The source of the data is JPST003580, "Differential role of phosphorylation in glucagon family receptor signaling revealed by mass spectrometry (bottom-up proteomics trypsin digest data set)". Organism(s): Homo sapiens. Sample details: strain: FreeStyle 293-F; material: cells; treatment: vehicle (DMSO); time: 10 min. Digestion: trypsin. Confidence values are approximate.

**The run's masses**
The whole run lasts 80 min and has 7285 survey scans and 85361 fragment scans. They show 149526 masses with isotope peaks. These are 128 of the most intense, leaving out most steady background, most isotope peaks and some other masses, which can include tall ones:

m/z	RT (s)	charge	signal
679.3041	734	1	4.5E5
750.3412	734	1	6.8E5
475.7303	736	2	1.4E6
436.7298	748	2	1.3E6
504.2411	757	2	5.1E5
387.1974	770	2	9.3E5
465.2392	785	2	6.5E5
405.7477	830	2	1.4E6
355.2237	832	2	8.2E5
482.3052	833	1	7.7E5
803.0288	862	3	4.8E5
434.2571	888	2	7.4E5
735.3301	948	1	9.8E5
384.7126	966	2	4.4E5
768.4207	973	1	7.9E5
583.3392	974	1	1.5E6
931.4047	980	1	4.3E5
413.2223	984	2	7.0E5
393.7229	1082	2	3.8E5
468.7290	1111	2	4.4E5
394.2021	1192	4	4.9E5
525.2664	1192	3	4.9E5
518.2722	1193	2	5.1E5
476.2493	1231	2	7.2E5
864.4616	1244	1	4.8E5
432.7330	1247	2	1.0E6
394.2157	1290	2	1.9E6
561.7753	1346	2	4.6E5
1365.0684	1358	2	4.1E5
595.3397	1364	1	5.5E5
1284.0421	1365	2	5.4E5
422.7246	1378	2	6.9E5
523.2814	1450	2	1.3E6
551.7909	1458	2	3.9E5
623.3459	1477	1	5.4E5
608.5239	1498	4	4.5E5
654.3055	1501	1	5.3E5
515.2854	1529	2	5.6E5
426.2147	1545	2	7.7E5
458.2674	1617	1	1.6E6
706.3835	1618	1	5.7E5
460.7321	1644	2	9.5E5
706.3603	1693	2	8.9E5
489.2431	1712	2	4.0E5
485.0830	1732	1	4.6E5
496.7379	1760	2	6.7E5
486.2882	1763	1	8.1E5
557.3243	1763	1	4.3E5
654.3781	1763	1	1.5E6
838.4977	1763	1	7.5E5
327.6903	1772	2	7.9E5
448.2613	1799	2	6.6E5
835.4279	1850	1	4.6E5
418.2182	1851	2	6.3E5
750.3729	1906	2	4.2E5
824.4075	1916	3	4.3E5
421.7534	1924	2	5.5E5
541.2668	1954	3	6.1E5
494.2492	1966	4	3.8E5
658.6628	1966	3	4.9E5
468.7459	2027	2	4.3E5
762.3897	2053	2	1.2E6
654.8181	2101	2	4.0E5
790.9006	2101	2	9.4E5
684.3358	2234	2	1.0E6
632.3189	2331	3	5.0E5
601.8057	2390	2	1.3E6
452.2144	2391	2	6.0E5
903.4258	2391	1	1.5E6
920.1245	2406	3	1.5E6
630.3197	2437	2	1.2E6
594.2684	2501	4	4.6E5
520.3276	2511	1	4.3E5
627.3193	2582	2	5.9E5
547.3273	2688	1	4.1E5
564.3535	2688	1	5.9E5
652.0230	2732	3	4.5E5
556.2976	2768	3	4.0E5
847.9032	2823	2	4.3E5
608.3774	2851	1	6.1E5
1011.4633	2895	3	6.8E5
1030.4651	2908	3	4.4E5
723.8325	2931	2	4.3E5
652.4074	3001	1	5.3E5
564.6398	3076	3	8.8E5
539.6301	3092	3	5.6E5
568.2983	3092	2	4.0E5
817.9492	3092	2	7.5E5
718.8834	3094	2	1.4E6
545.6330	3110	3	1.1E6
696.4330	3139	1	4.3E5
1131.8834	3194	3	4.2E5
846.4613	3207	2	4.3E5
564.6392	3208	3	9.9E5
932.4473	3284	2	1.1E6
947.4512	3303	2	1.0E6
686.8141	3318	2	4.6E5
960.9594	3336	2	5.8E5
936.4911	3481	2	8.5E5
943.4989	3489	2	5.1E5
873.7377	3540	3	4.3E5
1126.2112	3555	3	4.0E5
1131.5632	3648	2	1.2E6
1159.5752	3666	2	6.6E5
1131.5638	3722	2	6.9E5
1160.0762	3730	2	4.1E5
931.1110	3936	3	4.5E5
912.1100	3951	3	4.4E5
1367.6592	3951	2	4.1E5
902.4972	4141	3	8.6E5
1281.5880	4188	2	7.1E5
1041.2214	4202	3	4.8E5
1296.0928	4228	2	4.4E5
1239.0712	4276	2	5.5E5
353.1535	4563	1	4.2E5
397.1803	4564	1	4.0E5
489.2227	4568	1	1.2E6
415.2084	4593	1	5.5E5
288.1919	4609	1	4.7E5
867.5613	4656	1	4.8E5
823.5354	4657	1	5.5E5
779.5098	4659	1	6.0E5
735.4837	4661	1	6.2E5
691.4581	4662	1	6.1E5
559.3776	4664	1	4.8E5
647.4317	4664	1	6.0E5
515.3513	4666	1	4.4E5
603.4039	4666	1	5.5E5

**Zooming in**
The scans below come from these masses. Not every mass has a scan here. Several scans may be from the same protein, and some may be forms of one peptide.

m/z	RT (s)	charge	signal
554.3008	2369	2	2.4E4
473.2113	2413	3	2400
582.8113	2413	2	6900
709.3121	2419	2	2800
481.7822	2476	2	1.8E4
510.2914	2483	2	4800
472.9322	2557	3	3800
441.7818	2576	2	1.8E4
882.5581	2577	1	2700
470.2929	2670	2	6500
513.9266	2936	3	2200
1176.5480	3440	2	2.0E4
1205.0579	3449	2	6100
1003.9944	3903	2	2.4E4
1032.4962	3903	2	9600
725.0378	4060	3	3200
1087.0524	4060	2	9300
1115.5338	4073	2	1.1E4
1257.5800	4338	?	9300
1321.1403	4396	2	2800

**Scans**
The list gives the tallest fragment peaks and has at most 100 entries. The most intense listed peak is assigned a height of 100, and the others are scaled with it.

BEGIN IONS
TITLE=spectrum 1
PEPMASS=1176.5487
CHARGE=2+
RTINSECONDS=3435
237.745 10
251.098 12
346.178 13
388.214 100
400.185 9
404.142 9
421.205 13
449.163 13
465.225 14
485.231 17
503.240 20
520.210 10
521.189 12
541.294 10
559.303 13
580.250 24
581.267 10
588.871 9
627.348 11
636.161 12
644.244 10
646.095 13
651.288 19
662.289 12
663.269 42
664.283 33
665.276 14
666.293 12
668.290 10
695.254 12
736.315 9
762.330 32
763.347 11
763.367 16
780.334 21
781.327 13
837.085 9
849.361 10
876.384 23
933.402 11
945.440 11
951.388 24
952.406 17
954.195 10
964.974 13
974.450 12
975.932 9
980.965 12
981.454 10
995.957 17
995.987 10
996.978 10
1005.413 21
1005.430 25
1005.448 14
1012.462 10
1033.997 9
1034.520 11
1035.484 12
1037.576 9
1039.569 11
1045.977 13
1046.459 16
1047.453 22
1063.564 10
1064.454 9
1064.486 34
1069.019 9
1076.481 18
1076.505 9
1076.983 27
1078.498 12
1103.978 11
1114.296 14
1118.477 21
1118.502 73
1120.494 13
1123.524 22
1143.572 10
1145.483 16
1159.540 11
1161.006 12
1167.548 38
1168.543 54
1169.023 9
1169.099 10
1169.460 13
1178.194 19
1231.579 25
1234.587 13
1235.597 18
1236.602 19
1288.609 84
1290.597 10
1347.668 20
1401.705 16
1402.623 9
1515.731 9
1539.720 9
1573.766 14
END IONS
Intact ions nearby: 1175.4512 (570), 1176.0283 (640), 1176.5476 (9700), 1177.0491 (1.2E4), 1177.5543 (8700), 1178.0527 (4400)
Peaks accounted for:
- 388.214: y4+
- 503.240: y5+ +D
- 663.269: y6+ +C[Carbamidomethyl]
- 762.330: y7+ +V
- 876.384: y8+ +N
- 1005.430: y9+ +E
- 1118.502: y10+ +L
- 1231.579: y11+ +L
- 1288.609: y12+ +G
- 1401.705: y13+ +L
- 1515.731: y14+ +N
- 1076.505: y20++
- 465.225: b4+
- 580.250: b5+ +D
- 651.288: b6+ +A
- 780.334: b7+ +E
- 951.388: b9+ +GN
- 1064.486: b10+ +L
- 1234.587: b12+ +GL
- 1347.668: b13+ +L
- 485.231: y5-H2O+
- 346.178: b3-H2O+
- 933.402: b9-H2O+
- 1046.459: b10-H2O+
- 1047.453: b10-NH3+
- 1573.766: b15-NH3+
- 1167.548: prec-H2O++
- 251.098: SY internal
- 1235.597: b12+ 13C
- 1236.602: b12+ 13C2
Call: ISYTDAEGNLGLLENVC[Carbamidomethyl]DPSGK
Reliability: 99%
From: WD repeat and HMG-box DNA-binding protein 1 (WDHD1, O75717)

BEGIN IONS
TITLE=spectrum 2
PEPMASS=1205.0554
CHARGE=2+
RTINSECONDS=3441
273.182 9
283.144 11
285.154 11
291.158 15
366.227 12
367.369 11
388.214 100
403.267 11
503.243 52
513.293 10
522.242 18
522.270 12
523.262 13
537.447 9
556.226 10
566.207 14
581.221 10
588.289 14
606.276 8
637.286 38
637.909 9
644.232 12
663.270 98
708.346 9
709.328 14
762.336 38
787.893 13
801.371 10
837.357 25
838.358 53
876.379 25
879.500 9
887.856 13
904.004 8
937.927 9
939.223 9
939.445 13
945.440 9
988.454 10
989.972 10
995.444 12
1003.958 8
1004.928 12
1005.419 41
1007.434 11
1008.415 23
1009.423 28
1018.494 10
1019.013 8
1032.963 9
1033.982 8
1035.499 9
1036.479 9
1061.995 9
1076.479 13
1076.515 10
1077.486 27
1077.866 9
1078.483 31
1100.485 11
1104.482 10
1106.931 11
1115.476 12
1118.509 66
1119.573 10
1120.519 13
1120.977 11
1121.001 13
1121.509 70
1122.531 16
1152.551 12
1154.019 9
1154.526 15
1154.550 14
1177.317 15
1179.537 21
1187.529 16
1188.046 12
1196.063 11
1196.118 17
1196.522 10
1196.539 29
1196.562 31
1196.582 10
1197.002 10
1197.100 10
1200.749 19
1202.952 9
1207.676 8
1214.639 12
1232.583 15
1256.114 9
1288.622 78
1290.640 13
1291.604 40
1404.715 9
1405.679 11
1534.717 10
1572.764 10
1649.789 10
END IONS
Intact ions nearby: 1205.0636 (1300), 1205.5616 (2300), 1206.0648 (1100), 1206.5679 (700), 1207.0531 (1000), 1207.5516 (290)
Relative to scan 1, this peptide measures about 57.01 Da heavier. The peaks in common include that scan's y4+, y5+, y6+, y7+, y8+, y9+, y10+ and y12+. Moved by the same mass: that scan's b4+ to 522.242, b7+ to 837.357, b9+ to 1008.415, b10+ to 1121.509, b12+ to 1291.604.
Peaks accounted for:
- 291.158: y3+ +SGK
- 388.214: y4+ +P
- 503.243: y5+ +D
- 663.270: y6+ +C[Carbamidomethyl]
- 762.336: y7+ +V
- 876.379: y8+ +N
- 1005.419: y9+ +E
- 1118.509: y10+ +L
- 1288.622: y12+ +GL
- 1572.764: y15+ +GNL
- 1076.479: y20++
- 522.242: b4+
- 637.286: b5+ +D
- 837.357: b7+ +AE
- 1008.415: b9+ +GN
- 1121.509: b10+ +L
- 1291.604: b12+ +GL
- 1404.715: b13+ +L
- 1100.485: y10-H2O+
- 1104.482: b10-NH3+
- 1196.063: prec-H2O++
- 1196.562: prec-NH3++
- 285.154: GNL internal
- 1009.423: b9+ 13C
Call: [Carbamidomethyl]-ISYTDAEGNLGLLENVC[Carbamidomethyl]DPSGK
Reliability: 70%
From: WD repeat and HMG-box DNA-binding protein 1 (WDHD1, O75717), if the peptide is right

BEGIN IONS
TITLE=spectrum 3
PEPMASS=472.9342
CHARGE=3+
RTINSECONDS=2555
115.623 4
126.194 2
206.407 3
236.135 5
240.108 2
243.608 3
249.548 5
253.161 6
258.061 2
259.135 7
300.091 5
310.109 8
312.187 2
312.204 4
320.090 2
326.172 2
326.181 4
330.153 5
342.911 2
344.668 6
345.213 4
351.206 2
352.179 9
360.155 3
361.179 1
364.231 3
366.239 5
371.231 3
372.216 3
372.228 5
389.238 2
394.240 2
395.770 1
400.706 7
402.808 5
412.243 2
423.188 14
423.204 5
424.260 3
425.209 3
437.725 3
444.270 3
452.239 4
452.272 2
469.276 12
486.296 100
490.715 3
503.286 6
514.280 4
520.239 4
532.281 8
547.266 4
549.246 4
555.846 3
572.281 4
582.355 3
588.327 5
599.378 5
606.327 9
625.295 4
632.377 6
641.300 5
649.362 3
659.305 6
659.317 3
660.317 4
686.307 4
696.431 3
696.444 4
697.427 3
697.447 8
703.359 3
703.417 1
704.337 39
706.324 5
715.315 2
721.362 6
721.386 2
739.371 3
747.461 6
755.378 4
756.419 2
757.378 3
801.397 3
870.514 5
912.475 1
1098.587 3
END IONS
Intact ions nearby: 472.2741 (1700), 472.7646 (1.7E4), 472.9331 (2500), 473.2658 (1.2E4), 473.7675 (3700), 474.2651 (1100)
Peaks accounted for:
- 389.238: y3+ +LTR
- 486.296: y4+ +P
- 599.378: y5+ +L
- 696.431: y6+ +P
- 412.243: b3+ +[Carbamidomethyl]-QIL
- 606.327: b5+ +HG
- 721.362: b6+ +D
- 361.179: b6++
- 259.135: y2-NH3+
- 371.231: y3-H2O+
- 372.216: y3-NH3+
- 469.276: y4-NH3+
- 582.355: y5-NH3+
- 394.240: b3-H2O+
- 532.281: b4-NH3+
- 588.327: b5-H2O+
- 704.337: b6-NH3+
- 352.179: b6-H2O++
- 400.706: b7-H2O++
- 310.109: HGD internal
- 312.187: PLT internal
- 364.231: ILH internal
Call: [Carbamidomethyl]-QILHGDPLPLTR
Reliability: 35%
From: WD repeat and HMG-box DNA-binding protein 1 (WDHD1, O75717), if the peptide is right

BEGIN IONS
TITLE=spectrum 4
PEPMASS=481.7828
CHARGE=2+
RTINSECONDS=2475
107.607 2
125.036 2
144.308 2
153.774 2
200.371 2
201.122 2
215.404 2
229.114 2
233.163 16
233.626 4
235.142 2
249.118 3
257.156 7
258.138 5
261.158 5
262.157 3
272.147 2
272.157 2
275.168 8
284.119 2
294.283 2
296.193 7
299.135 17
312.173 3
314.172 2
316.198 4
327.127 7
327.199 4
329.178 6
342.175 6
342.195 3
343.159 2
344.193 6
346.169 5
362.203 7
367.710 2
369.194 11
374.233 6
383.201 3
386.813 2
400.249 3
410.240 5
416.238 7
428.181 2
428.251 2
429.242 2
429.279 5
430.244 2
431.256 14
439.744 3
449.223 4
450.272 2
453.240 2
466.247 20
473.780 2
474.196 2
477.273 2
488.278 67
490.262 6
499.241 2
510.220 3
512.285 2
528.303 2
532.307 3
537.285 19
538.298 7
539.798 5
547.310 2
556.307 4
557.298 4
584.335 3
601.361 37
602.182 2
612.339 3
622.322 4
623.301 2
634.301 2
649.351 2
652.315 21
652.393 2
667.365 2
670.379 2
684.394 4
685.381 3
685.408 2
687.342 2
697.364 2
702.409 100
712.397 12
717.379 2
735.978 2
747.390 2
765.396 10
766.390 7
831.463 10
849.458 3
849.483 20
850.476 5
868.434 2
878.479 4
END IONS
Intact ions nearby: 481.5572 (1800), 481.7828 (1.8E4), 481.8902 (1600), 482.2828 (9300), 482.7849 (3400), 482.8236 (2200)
Peaks accounted for:
- 275.168: y2+ +QK
- 374.233: y3+ +V
- 431.256: y4+ +G
- 488.278: y5+ +G
- 601.361: y6+ +I
- 702.409: y7+ +T
- 849.483: y8+ +F
- 261.158: b2+ +LF
- 362.203: b3+ +T
- 532.307: b5+ +IG
- 257.156: y2-H2O+
- 258.138: y2-NH3+
- 584.335: y6-NH3+
- 684.394: y7-H2O+
- 685.381: y7-NH3+
- 831.463: y8-H2O+
- 416.238: y8-H2O++
- 344.193: b3-H2O+
- 670.379: b7-H2O+
- 233.163: a2+
- 272.157: TIG internal
- 327.199: IGGV internal
- 329.178: TIGG internal
- 342.175: GGVQ internal
Call: LFTIGGVQK
Reliability: 99%
From: WD repeat and HMG-box DNA-binding protein 1 (WDHD1, O75717)

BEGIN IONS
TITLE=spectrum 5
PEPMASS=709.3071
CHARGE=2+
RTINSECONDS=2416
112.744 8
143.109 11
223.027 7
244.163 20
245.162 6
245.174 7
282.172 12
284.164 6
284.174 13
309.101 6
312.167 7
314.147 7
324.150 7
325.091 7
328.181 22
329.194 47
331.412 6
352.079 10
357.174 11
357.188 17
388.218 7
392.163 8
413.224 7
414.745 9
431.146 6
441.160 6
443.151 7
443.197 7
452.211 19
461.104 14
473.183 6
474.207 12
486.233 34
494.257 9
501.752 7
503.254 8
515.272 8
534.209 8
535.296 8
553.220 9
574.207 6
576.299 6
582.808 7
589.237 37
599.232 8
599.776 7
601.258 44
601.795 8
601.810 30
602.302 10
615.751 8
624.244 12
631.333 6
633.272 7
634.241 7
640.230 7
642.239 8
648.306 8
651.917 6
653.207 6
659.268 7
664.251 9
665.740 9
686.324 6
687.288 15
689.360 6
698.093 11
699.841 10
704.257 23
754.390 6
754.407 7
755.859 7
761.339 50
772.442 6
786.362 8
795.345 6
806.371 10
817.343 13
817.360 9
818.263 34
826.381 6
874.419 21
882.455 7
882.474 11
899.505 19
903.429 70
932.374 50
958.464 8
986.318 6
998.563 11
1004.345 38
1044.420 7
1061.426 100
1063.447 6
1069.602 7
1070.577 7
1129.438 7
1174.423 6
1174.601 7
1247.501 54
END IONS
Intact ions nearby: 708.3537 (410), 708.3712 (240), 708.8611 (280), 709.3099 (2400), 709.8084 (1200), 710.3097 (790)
Peaks accounted for:
- 244.163: y2+ +PK
- 474.207: y4+ +DD
- 589.237: y5+ +D
- 704.257: y6+ +D
- 817.360: y7+ +L
- 932.374: y8+ +D
- 1061.426: y9+ +E
- 1247.501: y10+ +W
- 624.244: y10++
- 357.188: b2+ +[Carbamidomethyl]-IW
- 486.233: b3+ +E
- 601.258: b4+ +D
- 1174.423: b9+
- 1044.420: y9-NH3+
- 615.751: y10-NH3++
- 329.194: a2+
- 473.183: EDLD internal
Call: [Carbamidomethyl]-IWEDLDDDDPK
Reliability: 90%
From: WD repeat and HMG-box DNA-binding protein 1 (WDHD1, O75717)

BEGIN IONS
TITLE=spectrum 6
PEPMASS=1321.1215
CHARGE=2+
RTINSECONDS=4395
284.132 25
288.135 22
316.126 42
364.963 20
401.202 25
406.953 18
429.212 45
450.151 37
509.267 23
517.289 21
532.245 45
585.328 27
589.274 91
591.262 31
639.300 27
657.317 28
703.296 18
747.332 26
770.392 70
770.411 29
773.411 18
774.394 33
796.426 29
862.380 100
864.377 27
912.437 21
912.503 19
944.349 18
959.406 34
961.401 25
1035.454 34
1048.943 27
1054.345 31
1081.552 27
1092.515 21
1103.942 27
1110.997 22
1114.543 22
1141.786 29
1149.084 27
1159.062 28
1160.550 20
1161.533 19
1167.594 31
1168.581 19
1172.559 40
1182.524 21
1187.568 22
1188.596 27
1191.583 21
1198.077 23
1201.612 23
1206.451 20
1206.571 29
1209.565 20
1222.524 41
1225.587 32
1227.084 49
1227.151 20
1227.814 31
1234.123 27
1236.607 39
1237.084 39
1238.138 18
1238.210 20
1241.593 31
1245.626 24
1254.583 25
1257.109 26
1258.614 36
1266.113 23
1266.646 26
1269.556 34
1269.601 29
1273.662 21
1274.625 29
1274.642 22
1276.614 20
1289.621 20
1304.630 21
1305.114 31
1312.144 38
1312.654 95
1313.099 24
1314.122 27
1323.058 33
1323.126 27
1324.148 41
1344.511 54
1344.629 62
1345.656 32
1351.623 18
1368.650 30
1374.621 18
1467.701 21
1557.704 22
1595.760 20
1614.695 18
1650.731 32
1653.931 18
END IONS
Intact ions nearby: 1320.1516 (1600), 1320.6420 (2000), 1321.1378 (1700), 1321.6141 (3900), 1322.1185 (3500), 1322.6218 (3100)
Peaks accounted for:
- 532.245: y5+
- 589.274: y6+ +G
- 862.380: y8+ +C[Carbamidomethyl]L
- 316.126: b2+ +EW
- 429.212: b3+ +I
- 657.317: b5+ +ID
- 770.411: b6+ +L
- 1595.760: b13+
- 639.300: b5-H2O+
- 1092.515: b9-NH3+
- 288.135: a2+
- 1312.144: prec-H2O++
- 1312.654: prec-H2O++ 13C
Call: EWIIDLPQNEDIEAIC[Carbamidomethyl]LGQGWAA
Reliability: 85%
From: WD repeat and HMG-box DNA-binding protein 1 (WDHD1, O75717)

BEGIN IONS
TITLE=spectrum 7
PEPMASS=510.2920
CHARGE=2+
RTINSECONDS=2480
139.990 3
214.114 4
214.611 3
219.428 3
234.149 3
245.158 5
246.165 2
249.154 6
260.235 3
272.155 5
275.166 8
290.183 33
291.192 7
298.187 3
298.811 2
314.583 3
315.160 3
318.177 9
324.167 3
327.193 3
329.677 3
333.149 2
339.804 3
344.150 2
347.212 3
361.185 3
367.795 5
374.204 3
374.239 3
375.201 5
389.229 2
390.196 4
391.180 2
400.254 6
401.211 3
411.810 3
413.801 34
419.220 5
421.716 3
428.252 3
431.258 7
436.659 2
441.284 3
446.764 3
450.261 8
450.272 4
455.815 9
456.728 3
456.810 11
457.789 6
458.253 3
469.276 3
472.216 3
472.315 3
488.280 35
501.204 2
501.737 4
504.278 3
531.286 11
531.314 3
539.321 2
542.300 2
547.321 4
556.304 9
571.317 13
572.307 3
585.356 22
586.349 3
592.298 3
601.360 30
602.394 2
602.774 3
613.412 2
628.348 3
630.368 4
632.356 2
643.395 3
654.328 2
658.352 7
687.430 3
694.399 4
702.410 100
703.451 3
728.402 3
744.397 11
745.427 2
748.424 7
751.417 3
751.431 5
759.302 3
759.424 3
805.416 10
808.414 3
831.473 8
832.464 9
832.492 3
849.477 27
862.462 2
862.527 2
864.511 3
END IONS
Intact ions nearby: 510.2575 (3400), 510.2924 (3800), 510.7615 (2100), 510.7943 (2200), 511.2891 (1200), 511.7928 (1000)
Relative to scan 4, the neutral mass is about 57.02 Da heavier. Shared peaks include scan 4's y2+, y3+, y4+, y5+, y6+, y7+ and y8+. Shifted by that mass: scan 4's b2+ to 318.177, b3+ to 419.220.
Peaks accounted for:
- 275.166: y2+ +QK
- 374.239: y3+ +V
- 431.258: y4+ +G
- 488.280: y5+ +G
- 601.360: y6+ +I
- 702.410: y7+ +T
- 849.477: y8+ +F
- 318.177: b2+ +[Carbamidomethyl]-LF
- 419.220: b3+ +T
- 745.427: b7+
- 831.473: y8-H2O+
- 832.464: y8-NH3+
- 401.211: b3-H2O+
- 571.317: b5-H2O+
- 628.348: b6-H2O+
- 290.183: a2+
Call: [Carbamidomethyl]-LFTIGGVQK
Reliability: 85%
From: WD repeat and HMG-box DNA-binding protein 1 (WDHD1, O75717)

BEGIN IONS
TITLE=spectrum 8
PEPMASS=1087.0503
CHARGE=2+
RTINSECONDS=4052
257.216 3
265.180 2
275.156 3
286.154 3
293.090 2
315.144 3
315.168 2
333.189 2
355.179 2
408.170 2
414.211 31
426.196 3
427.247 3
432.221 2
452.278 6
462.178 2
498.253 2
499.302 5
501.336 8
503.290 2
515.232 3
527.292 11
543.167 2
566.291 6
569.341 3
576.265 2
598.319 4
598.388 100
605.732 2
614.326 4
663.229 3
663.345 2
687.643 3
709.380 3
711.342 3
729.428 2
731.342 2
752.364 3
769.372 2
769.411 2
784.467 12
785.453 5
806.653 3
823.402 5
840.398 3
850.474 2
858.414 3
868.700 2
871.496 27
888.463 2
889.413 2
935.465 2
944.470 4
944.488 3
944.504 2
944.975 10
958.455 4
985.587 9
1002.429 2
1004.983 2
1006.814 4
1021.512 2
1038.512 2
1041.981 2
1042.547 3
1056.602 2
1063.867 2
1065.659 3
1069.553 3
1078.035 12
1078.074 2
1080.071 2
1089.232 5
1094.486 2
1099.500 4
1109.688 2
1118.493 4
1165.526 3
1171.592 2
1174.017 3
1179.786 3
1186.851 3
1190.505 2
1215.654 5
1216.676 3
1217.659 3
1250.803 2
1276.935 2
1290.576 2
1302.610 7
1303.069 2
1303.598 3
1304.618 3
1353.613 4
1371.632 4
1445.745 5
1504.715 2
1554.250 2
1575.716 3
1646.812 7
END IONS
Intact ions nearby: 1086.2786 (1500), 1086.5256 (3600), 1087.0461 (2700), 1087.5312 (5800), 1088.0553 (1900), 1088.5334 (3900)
Peaks accounted for:
- 501.336: y4+
- 598.388: y5+ +P
- 784.467: y6+ +W
- 871.496: y7+ +S
- 1215.654: y10+ +C[Carbamidomethyl]AI
- 1646.812: y14+
- 944.488: y16++ +QI
- 286.154: b2+ +VW
- 414.211: b3+ +Q
- 527.292: b4+ +I
- 614.326: b5+ +S
- 958.455: b8+ +DQT
- 1118.493: b9+ +C[Carbamidomethyl]
- 1302.610: b11+ +AI
- 1575.716: b13+ +SW
- 935.465: y16-H2O++
- 711.342: b6-H2O+
- 1371.632: b12-H2O+
- 499.302: a4+
- 1078.035: prec-H2O++
- 315.144: WQ internal
Call: VWQISDQTC[Carbamidomethyl]AISWPLLQK
Reliability: 99%
From: WD repeat and HMG-box DNA-binding protein 1 (WDHD1, O75717)

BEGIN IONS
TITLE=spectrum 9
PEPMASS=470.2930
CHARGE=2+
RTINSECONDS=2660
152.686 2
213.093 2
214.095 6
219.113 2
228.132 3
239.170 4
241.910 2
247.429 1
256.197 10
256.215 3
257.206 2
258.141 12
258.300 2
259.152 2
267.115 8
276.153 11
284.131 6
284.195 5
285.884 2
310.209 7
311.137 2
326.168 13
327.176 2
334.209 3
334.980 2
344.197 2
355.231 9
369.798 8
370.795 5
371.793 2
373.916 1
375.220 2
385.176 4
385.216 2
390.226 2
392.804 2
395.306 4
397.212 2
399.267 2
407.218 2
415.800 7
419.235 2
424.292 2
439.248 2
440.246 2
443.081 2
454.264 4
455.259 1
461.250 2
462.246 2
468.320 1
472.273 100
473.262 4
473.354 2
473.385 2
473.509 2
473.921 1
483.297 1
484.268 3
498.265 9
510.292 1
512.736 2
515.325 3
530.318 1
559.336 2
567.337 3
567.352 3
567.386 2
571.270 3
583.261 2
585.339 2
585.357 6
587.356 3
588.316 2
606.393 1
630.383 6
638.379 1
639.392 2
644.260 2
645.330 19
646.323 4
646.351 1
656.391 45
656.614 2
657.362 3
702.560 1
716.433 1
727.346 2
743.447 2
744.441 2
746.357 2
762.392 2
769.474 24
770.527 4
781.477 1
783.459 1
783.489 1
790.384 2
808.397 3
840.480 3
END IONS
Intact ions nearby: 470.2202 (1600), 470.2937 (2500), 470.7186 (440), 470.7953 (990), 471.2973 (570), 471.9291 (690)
Peaks accounted for:
- 276.153: y2+ +EK
- 375.220: y3+ +V
- 472.273: y4+ +P
- 585.357: y5+ +I
- 656.391: y6+ +A
- 769.474: y7+ +L
- 284.195: b2+ +[Carbamidomethyl]-LL
- 355.231: b3+ +A
- 468.320: b4+ +I
- 258.141: y2-H2O+
- 454.264: y4-H2O+
- 567.352: y5-H2O+
- 638.379: y6-H2O+
- 256.197: a2+
- 310.209: IPV internal
- 326.168: PVE internal
Call: [Carbamidomethyl]-LLAIPVEK
Reliability: 85%
From: WD repeat and HMG-box DNA-binding protein 1 (WDHD1, O75717)

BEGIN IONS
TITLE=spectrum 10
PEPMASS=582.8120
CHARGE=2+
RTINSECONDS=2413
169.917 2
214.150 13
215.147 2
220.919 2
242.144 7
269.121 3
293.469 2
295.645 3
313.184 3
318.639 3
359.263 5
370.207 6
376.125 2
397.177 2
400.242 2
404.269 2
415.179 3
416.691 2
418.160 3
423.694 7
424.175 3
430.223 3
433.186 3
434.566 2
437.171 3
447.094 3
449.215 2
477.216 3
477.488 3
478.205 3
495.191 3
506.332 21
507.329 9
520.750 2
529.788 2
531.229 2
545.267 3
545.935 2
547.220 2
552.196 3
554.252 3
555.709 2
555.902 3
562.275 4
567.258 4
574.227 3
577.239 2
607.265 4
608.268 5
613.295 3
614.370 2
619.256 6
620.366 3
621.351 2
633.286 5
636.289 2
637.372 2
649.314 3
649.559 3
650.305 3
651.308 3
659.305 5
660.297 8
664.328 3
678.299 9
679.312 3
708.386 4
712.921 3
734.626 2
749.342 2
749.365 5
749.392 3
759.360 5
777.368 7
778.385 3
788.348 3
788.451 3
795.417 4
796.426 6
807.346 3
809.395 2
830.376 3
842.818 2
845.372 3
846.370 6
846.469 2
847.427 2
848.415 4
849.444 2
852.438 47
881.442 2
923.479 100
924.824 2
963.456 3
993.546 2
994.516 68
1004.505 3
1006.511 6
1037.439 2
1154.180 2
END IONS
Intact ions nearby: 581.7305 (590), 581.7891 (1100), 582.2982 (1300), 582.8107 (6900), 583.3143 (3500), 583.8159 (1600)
Peaks accounted for:
- 359.263: y3+ +LVK
- 506.332: y4+ +F
- 621.351: y5+ +D
- 708.386: y6+ +S
- 795.417: y7+ +S
- 852.438: y8+ +G
- 923.479: y9+ +A
- 994.516: y10+ +A
- 242.144: b2+ +[Carbamidomethyl]-IA
- 313.184: b3+ +A
- 370.207: b4+ +G
- 659.305: b7+ +SSD
- 778.385: y7-NH3+
- 788.348: b8-H2O+
- 214.150: a2+
Call: [Carbamidomethyl]-IAAGSSDFLVK
Reliability: 85%
From: WD repeat and HMG-box DNA-binding protein 1 (WDHD1, O75717)

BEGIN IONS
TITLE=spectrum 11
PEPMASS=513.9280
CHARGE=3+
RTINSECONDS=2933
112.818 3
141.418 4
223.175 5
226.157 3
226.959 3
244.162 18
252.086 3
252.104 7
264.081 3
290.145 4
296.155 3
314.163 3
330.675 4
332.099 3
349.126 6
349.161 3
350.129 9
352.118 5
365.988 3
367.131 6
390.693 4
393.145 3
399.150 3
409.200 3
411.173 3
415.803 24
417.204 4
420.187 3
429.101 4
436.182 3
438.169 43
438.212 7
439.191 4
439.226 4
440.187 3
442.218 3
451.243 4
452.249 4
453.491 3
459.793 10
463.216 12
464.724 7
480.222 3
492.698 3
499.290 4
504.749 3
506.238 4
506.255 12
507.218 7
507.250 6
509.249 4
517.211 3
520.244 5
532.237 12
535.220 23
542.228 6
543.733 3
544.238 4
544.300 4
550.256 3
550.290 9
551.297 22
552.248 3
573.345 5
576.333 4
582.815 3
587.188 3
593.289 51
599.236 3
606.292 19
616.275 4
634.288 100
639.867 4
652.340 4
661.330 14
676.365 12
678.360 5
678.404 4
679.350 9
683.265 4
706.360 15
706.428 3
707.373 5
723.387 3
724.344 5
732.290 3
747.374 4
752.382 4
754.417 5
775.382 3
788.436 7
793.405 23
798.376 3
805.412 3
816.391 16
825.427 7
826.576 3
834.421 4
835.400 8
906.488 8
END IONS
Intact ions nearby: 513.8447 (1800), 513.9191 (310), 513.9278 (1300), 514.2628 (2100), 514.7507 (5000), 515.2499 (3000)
Peaks accounted for:
- 244.162: y2+ +PK
- 506.255: y4+ +FD
- 593.289: y5+ +S
- 706.360: y6+ +L
- 793.405: y7+ +S
- 906.488: y8+ +L
- 252.104: b2+ +[Carbamidomethyl]-GH
- 367.131: b3+ +D
- 438.169: b4+ +A
- 535.220: b5+ +P
- 634.288: b6+ +V
- 747.374: b7+ +L
- 775.382: y7-H2O+
- 349.126: b3-H2O+
- 517.211: b5-H2O+
- 616.275: b6-H2O+
- 816.391: b8-H2O+
- 606.292: a6+
- 350.129: SFD internal
- 463.216: LSFD internal
Call: [Carbamidomethyl]-GHDAPVLSLSFDPK
Reliability: 70%
Close rivals: GH[Carbamidomethyl]DAPVLSLSFDPK (5%)
From: WD repeat and HMG-box DNA-binding protein 1 (WDHD1, O75717), if the peptide is right

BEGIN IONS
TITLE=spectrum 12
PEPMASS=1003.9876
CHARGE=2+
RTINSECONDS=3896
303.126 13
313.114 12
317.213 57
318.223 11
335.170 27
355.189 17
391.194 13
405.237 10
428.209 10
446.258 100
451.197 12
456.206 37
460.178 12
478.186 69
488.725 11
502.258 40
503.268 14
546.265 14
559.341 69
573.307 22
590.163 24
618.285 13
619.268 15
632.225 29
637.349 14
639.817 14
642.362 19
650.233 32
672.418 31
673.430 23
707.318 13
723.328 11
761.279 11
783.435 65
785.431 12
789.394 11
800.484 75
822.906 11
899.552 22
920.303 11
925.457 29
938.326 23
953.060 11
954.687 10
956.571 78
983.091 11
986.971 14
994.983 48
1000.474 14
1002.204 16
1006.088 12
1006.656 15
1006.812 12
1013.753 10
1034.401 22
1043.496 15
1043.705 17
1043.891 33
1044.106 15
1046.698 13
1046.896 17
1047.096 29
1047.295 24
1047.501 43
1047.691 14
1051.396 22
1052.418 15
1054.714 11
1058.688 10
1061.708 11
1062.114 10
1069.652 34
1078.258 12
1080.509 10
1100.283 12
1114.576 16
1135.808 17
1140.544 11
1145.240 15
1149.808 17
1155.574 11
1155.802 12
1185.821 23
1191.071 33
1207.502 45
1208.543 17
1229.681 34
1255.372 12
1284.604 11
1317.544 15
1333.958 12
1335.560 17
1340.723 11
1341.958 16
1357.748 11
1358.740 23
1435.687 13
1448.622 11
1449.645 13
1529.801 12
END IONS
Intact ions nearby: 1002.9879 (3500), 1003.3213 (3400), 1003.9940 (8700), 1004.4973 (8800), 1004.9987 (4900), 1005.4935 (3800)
Peaks accounted for:
- 317.213: y3+ +LGK
- 446.258: y4+ +E
- 559.341: y5+ +L
- 672.418: y6+ +L
- 800.484: y7+ +Q
- 899.552: y8+ +V
- 956.571: y9+ +G
- 1069.652: y10+ +L
- 1229.681: y11+ +C[Carbamidomethyl]
- 1357.748: y12+ +Q
- 1529.801: y14+ +GD
- 822.906: y15++ +D
- 478.186: b5+
- 650.233: b7+ +GD
- 938.326: b9+ +QC[Carbamidomethyl]
- 1051.396: b10+ +L
- 1207.502: b12+ +GV
- 1335.560: b13+ +Q
- 1448.622: b14+ +L
- 1340.723: y12-NH3+
- 460.178: b5-H2O+
- 632.225: b7-H2O+
- 761.279: b8-NH3+
- 920.303: b9-H2O+
- 1034.401: b10-NH3+
- 1317.544: b13-H2O+
- 994.983: prec-H2O++
Call: GTGFDGDQC[Carbamidomethyl]LGVQLLELGK
Reliability: 99%
From: WD repeat and HMG-box DNA-binding protein 1 (WDHD1, O75717)

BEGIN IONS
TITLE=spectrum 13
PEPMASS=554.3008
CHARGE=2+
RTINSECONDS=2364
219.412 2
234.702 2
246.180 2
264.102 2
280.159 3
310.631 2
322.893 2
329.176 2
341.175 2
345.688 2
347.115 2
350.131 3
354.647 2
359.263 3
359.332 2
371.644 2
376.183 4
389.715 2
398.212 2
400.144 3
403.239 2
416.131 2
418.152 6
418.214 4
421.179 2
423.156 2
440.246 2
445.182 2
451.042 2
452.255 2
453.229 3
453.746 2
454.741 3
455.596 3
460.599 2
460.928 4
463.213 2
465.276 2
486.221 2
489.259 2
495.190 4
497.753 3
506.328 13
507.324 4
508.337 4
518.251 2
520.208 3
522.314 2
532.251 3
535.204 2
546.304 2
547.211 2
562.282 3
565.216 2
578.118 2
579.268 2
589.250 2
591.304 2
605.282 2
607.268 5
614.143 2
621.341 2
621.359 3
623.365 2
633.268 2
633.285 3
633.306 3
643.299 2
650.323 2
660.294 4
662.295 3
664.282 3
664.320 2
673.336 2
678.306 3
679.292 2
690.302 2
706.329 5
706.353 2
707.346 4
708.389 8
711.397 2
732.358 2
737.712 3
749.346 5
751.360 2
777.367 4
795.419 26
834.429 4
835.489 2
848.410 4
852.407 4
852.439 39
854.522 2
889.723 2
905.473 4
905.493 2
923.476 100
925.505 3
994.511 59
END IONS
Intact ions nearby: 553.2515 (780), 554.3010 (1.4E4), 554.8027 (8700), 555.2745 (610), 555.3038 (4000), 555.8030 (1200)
Against scan 10, the neutral mass is about 57.02 Da lighter. Shared peaks include that scan's y3+, y4+, y5+, y6+, y7+, y8+, y9+ and y10+.
Peaks accounted for:
- 246.180: y2+ +VK
- 359.263: y3+ +L
- 506.328: y4+ +F
- 621.359: y5+ +D
- 708.389: y6+ +S
- 795.419: y7+ +S
- 398.212: y7++
- 852.439: y8+ +G
- 923.476: y9+ +A
- 994.511: y10+ +A
- 497.753: y10++
- 749.346: b8+
- 345.688: y6-H2O++
- 834.429: y8-H2O+
- 418.214: y8-NH3++
- 905.473: y9-H2O+
- 453.229: y9-H2O++
- 347.115: GSSD internal
- 350.131: SDF internal
- 376.183: DFL internal
- 463.213: SDFL internal
Call: IAAGSSDFLVK
Reliability: 99%
From: WD repeat and HMG-box DNA-binding protein 1 (WDHD1, O75717)

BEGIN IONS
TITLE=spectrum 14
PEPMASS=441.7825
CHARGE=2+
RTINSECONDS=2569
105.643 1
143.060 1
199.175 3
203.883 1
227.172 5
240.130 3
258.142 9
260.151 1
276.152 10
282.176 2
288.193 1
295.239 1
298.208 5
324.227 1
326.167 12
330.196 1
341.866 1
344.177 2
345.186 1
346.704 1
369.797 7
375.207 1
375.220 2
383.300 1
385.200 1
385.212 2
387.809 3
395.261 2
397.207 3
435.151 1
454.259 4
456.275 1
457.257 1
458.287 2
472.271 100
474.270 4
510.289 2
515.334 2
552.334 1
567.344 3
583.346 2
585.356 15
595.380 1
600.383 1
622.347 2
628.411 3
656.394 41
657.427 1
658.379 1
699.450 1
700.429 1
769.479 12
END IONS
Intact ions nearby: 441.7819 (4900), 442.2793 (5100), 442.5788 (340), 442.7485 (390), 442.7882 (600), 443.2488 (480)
Against scan 9, the neutral mass is about 57.02 Da lighter. The peaks in common include scan 9's y2+, y3+, y4+, y5+, y6+ and y7+. Shifted by that mass: that scan's b2+ to 227.172, b3+ to 298.208.
Peaks accounted for:
- 276.152: y2+ +EK
- 375.220: y3+ +V
- 472.271: y4+ +P
- 585.356: y5+ +I
- 656.394: y6+ +A
- 769.479: y7+ +L
- 227.172: b2+ +LL
- 298.208: b3+ +A
- 258.142: y2-H2O+
- 454.259: y4-H2O+
- 567.344: y5-H2O+
- 199.175: a2+
- 282.176: AIP internal
- 326.167: PVE internal
- 395.261: LAIP internal
Call: LLAIPVEK
Reliability: 99%
From: WD repeat and HMG-box DNA-binding protein 1 (WDHD1, O75717)

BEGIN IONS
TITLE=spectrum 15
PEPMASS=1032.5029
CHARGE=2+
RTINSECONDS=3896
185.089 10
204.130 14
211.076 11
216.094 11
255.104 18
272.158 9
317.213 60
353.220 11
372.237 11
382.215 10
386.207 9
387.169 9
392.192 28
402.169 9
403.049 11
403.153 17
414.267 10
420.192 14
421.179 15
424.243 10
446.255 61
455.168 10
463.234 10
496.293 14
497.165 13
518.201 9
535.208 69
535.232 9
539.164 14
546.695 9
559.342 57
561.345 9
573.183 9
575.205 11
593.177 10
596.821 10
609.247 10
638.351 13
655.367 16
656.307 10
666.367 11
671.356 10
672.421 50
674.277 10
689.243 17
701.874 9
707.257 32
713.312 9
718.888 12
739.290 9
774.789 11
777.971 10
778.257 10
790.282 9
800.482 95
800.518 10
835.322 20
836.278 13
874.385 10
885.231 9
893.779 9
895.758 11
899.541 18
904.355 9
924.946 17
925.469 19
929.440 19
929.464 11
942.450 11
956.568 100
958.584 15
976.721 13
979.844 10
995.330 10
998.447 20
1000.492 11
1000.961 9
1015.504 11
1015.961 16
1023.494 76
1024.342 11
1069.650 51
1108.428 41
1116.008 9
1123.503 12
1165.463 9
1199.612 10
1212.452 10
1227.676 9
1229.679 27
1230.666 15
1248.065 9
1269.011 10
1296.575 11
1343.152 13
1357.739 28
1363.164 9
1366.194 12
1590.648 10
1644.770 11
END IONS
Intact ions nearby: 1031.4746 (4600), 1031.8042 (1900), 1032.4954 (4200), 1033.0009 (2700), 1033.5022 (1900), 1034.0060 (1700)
Compared with scan 12, the neutral mass is about 57.03 Da heavier. The peaks in common include scan 12's y5+, y6+, y7+, y8+, y9+, y10+, y11+ and y12+. Shifted by that mass: scan 12's b5+ to 535.208, b7+ to 707.257, b10+ to 1108.428.
Peaks accounted for:
- 204.130: y2+ +GK
- 317.213: y3+ +L
- 446.255: y4+ +E
- 559.342: y5+ +L
- 672.421: y6+ +L
- 800.482: y7+ +Q
- 899.541: y8+ +V
- 956.568: y9+ +G
- 1069.650: y10+ +L
- 1229.679: y11+ +C[Carbamidomethyl]
- 1357.739: y12+ +Q
- 924.946: y17++
- 216.094: b2+ +[Carbamidomethyl]-GT
- 420.192: b4+ +GF
- 535.208: b5+ +D
- 707.257: b7+ +GD
- 835.322: b8+ +Q
- 995.330: b9+ +C[Carbamidomethyl]
- 1108.428: b10+ +L
- 1165.463: b11+ +G
- 255.104: b3-H2O+
- 402.169: b4-H2O+
- 689.243: b7-H2O+
- 392.192: a4+
- 1023.494: prec-H2O++
Call: [Carbamidomethyl]-GTGFDGDQC[Carbamidomethyl]LGVQLLELGK
Reliability: 70%
From: WD repeat and HMG-box DNA-binding protein 1 (WDHD1, O75717), if the peptide is right

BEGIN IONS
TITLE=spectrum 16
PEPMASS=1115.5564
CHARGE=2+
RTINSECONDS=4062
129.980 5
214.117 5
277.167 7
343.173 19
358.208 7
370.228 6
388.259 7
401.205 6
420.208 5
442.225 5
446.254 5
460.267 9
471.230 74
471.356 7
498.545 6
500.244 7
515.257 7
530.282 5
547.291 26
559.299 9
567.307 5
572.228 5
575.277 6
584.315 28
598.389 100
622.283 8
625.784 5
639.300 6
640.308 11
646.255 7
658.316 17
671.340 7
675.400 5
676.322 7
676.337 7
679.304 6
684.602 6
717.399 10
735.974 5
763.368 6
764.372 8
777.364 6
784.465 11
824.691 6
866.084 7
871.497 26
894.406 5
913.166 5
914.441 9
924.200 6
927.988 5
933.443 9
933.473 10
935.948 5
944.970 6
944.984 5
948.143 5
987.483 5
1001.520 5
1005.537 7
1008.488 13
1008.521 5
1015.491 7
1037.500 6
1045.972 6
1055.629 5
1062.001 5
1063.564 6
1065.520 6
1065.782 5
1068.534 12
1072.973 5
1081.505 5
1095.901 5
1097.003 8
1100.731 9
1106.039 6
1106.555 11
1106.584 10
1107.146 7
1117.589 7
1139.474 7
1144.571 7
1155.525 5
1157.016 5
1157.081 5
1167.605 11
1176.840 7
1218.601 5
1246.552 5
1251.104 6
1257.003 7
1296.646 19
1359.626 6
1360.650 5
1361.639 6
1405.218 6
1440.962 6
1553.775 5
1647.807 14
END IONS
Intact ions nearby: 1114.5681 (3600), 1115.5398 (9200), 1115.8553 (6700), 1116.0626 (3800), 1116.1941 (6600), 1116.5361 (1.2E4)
Against scan 8, the neutral mass is about 57.01 Da heavier. Recurring here: that scan's y5+, y6+ and y7+. Shifted by that mass: that scan's b2+ to 343.173, b3+ to 471.230, b4+ to 584.315, b5+ to 671.340, b11+ to 1359.626.
Peaks accounted for:
- 388.259: y3+ +LQK
- 598.389: y5+ +PL
- 784.465: y6+ +W
- 871.497: y7+ +S
- 1055.629: y9+ +AI
- 1037.500: y17++
- 343.173: b2+ +[Carbamidomethyl]-VW
- 471.230: b3+ +Q
- 584.315: b4+ +I
- 671.340: b5+ +S
- 914.441: b7+ +DQ
- 1015.491: b8+ +T
- 1246.552: b10+ +C[Carbamidomethyl]A
- 1359.626: b11+ +I
- 935.948: y16-NH3++
- 987.483: a8+
- 1106.555: prec-H2O++
- 515.257: WQIS internal
Call: [Carbamidomethyl]-VWQISDQTC[Carbamidomethyl]AISWPLLQK
Reliability: 75%
From: WD repeat and HMG-box DNA-binding protein 1 (WDHD1, O75717), if the peptide is right

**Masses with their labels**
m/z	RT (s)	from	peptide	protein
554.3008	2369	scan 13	IAAGSSDFLVK	WDHD1
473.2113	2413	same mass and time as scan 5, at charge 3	[Carbamidomethyl]-IWEDLDDDDPK	WDHD1
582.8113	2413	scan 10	[Carbamidomethyl]-IAAGSSDFLVK	WDHD1
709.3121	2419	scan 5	[Carbamidomethyl]-IWEDLDDDDPK	WDHD1
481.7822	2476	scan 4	LFTIGGVQK	WDHD1
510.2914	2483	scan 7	[Carbamidomethyl]-LFTIGGVQK	WDHD1
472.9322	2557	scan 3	[Carbamidomethyl]-QILHGDPLPLTR (only a guess)	WDHD1, if the peptide is right
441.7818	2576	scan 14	LLAIPVEK	WDHD1
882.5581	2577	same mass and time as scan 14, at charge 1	LLAIPVEK	WDHD1
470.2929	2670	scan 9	[Carbamidomethyl]-LLAIPVEK	WDHD1
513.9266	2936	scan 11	[Carbamidomethyl]-GHDAPVLSLSFDPK (uncertain)	WDHD1, if the peptide is right
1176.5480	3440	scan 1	ISYTDAEGNLGLLENVC[Carbamidomethyl]DPSGK	WDHD1
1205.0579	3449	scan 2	[Carbamidomethyl]-ISYTDAEGNLGLLENVC[Carbamidomethyl]DPSGK (uncertain)	WDHD1, if the peptide is right
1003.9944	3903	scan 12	GTGFDGDQC[Carbamidomethyl]LGVQLLELGK	WDHD1
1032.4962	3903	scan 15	[Carbamidomethyl]-GTGFDGDQC[Carbamidomethyl]LGVQLLELGK (uncertain)	WDHD1, if the peptide is right
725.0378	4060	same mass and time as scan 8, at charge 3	VWQISDQTC[Carbamidomethyl]AISWPLLQK	WDHD1
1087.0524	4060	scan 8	VWQISDQTC[Carbamidomethyl]AISWPLLQK	WDHD1
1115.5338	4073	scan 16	[Carbamidomethyl]-VWQISDQTC[Carbamidomethyl]AISWPLLQK (uncertain)	WDHD1, if the peptide is right
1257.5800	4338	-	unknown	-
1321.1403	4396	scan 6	EWIIDLPQNEDIEAIC[Carbamidomethyl]LGQGWAA	WDHD1

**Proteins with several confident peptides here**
- Scans 1, 4, 5, 6, 7, 8, 9, 10, 12, 13 and 14: 8 peptides of WD repeat and HMG-box DNA-binding protein 1 (WDHD1, O75717). These scans cover residues 39-49, 109-119, 162-179, 201-208, 288-309, 524-546, 556-564 and 590-608 of its 1129 residues. Scans 2, 3, 11, 15 and 16 may belong here too.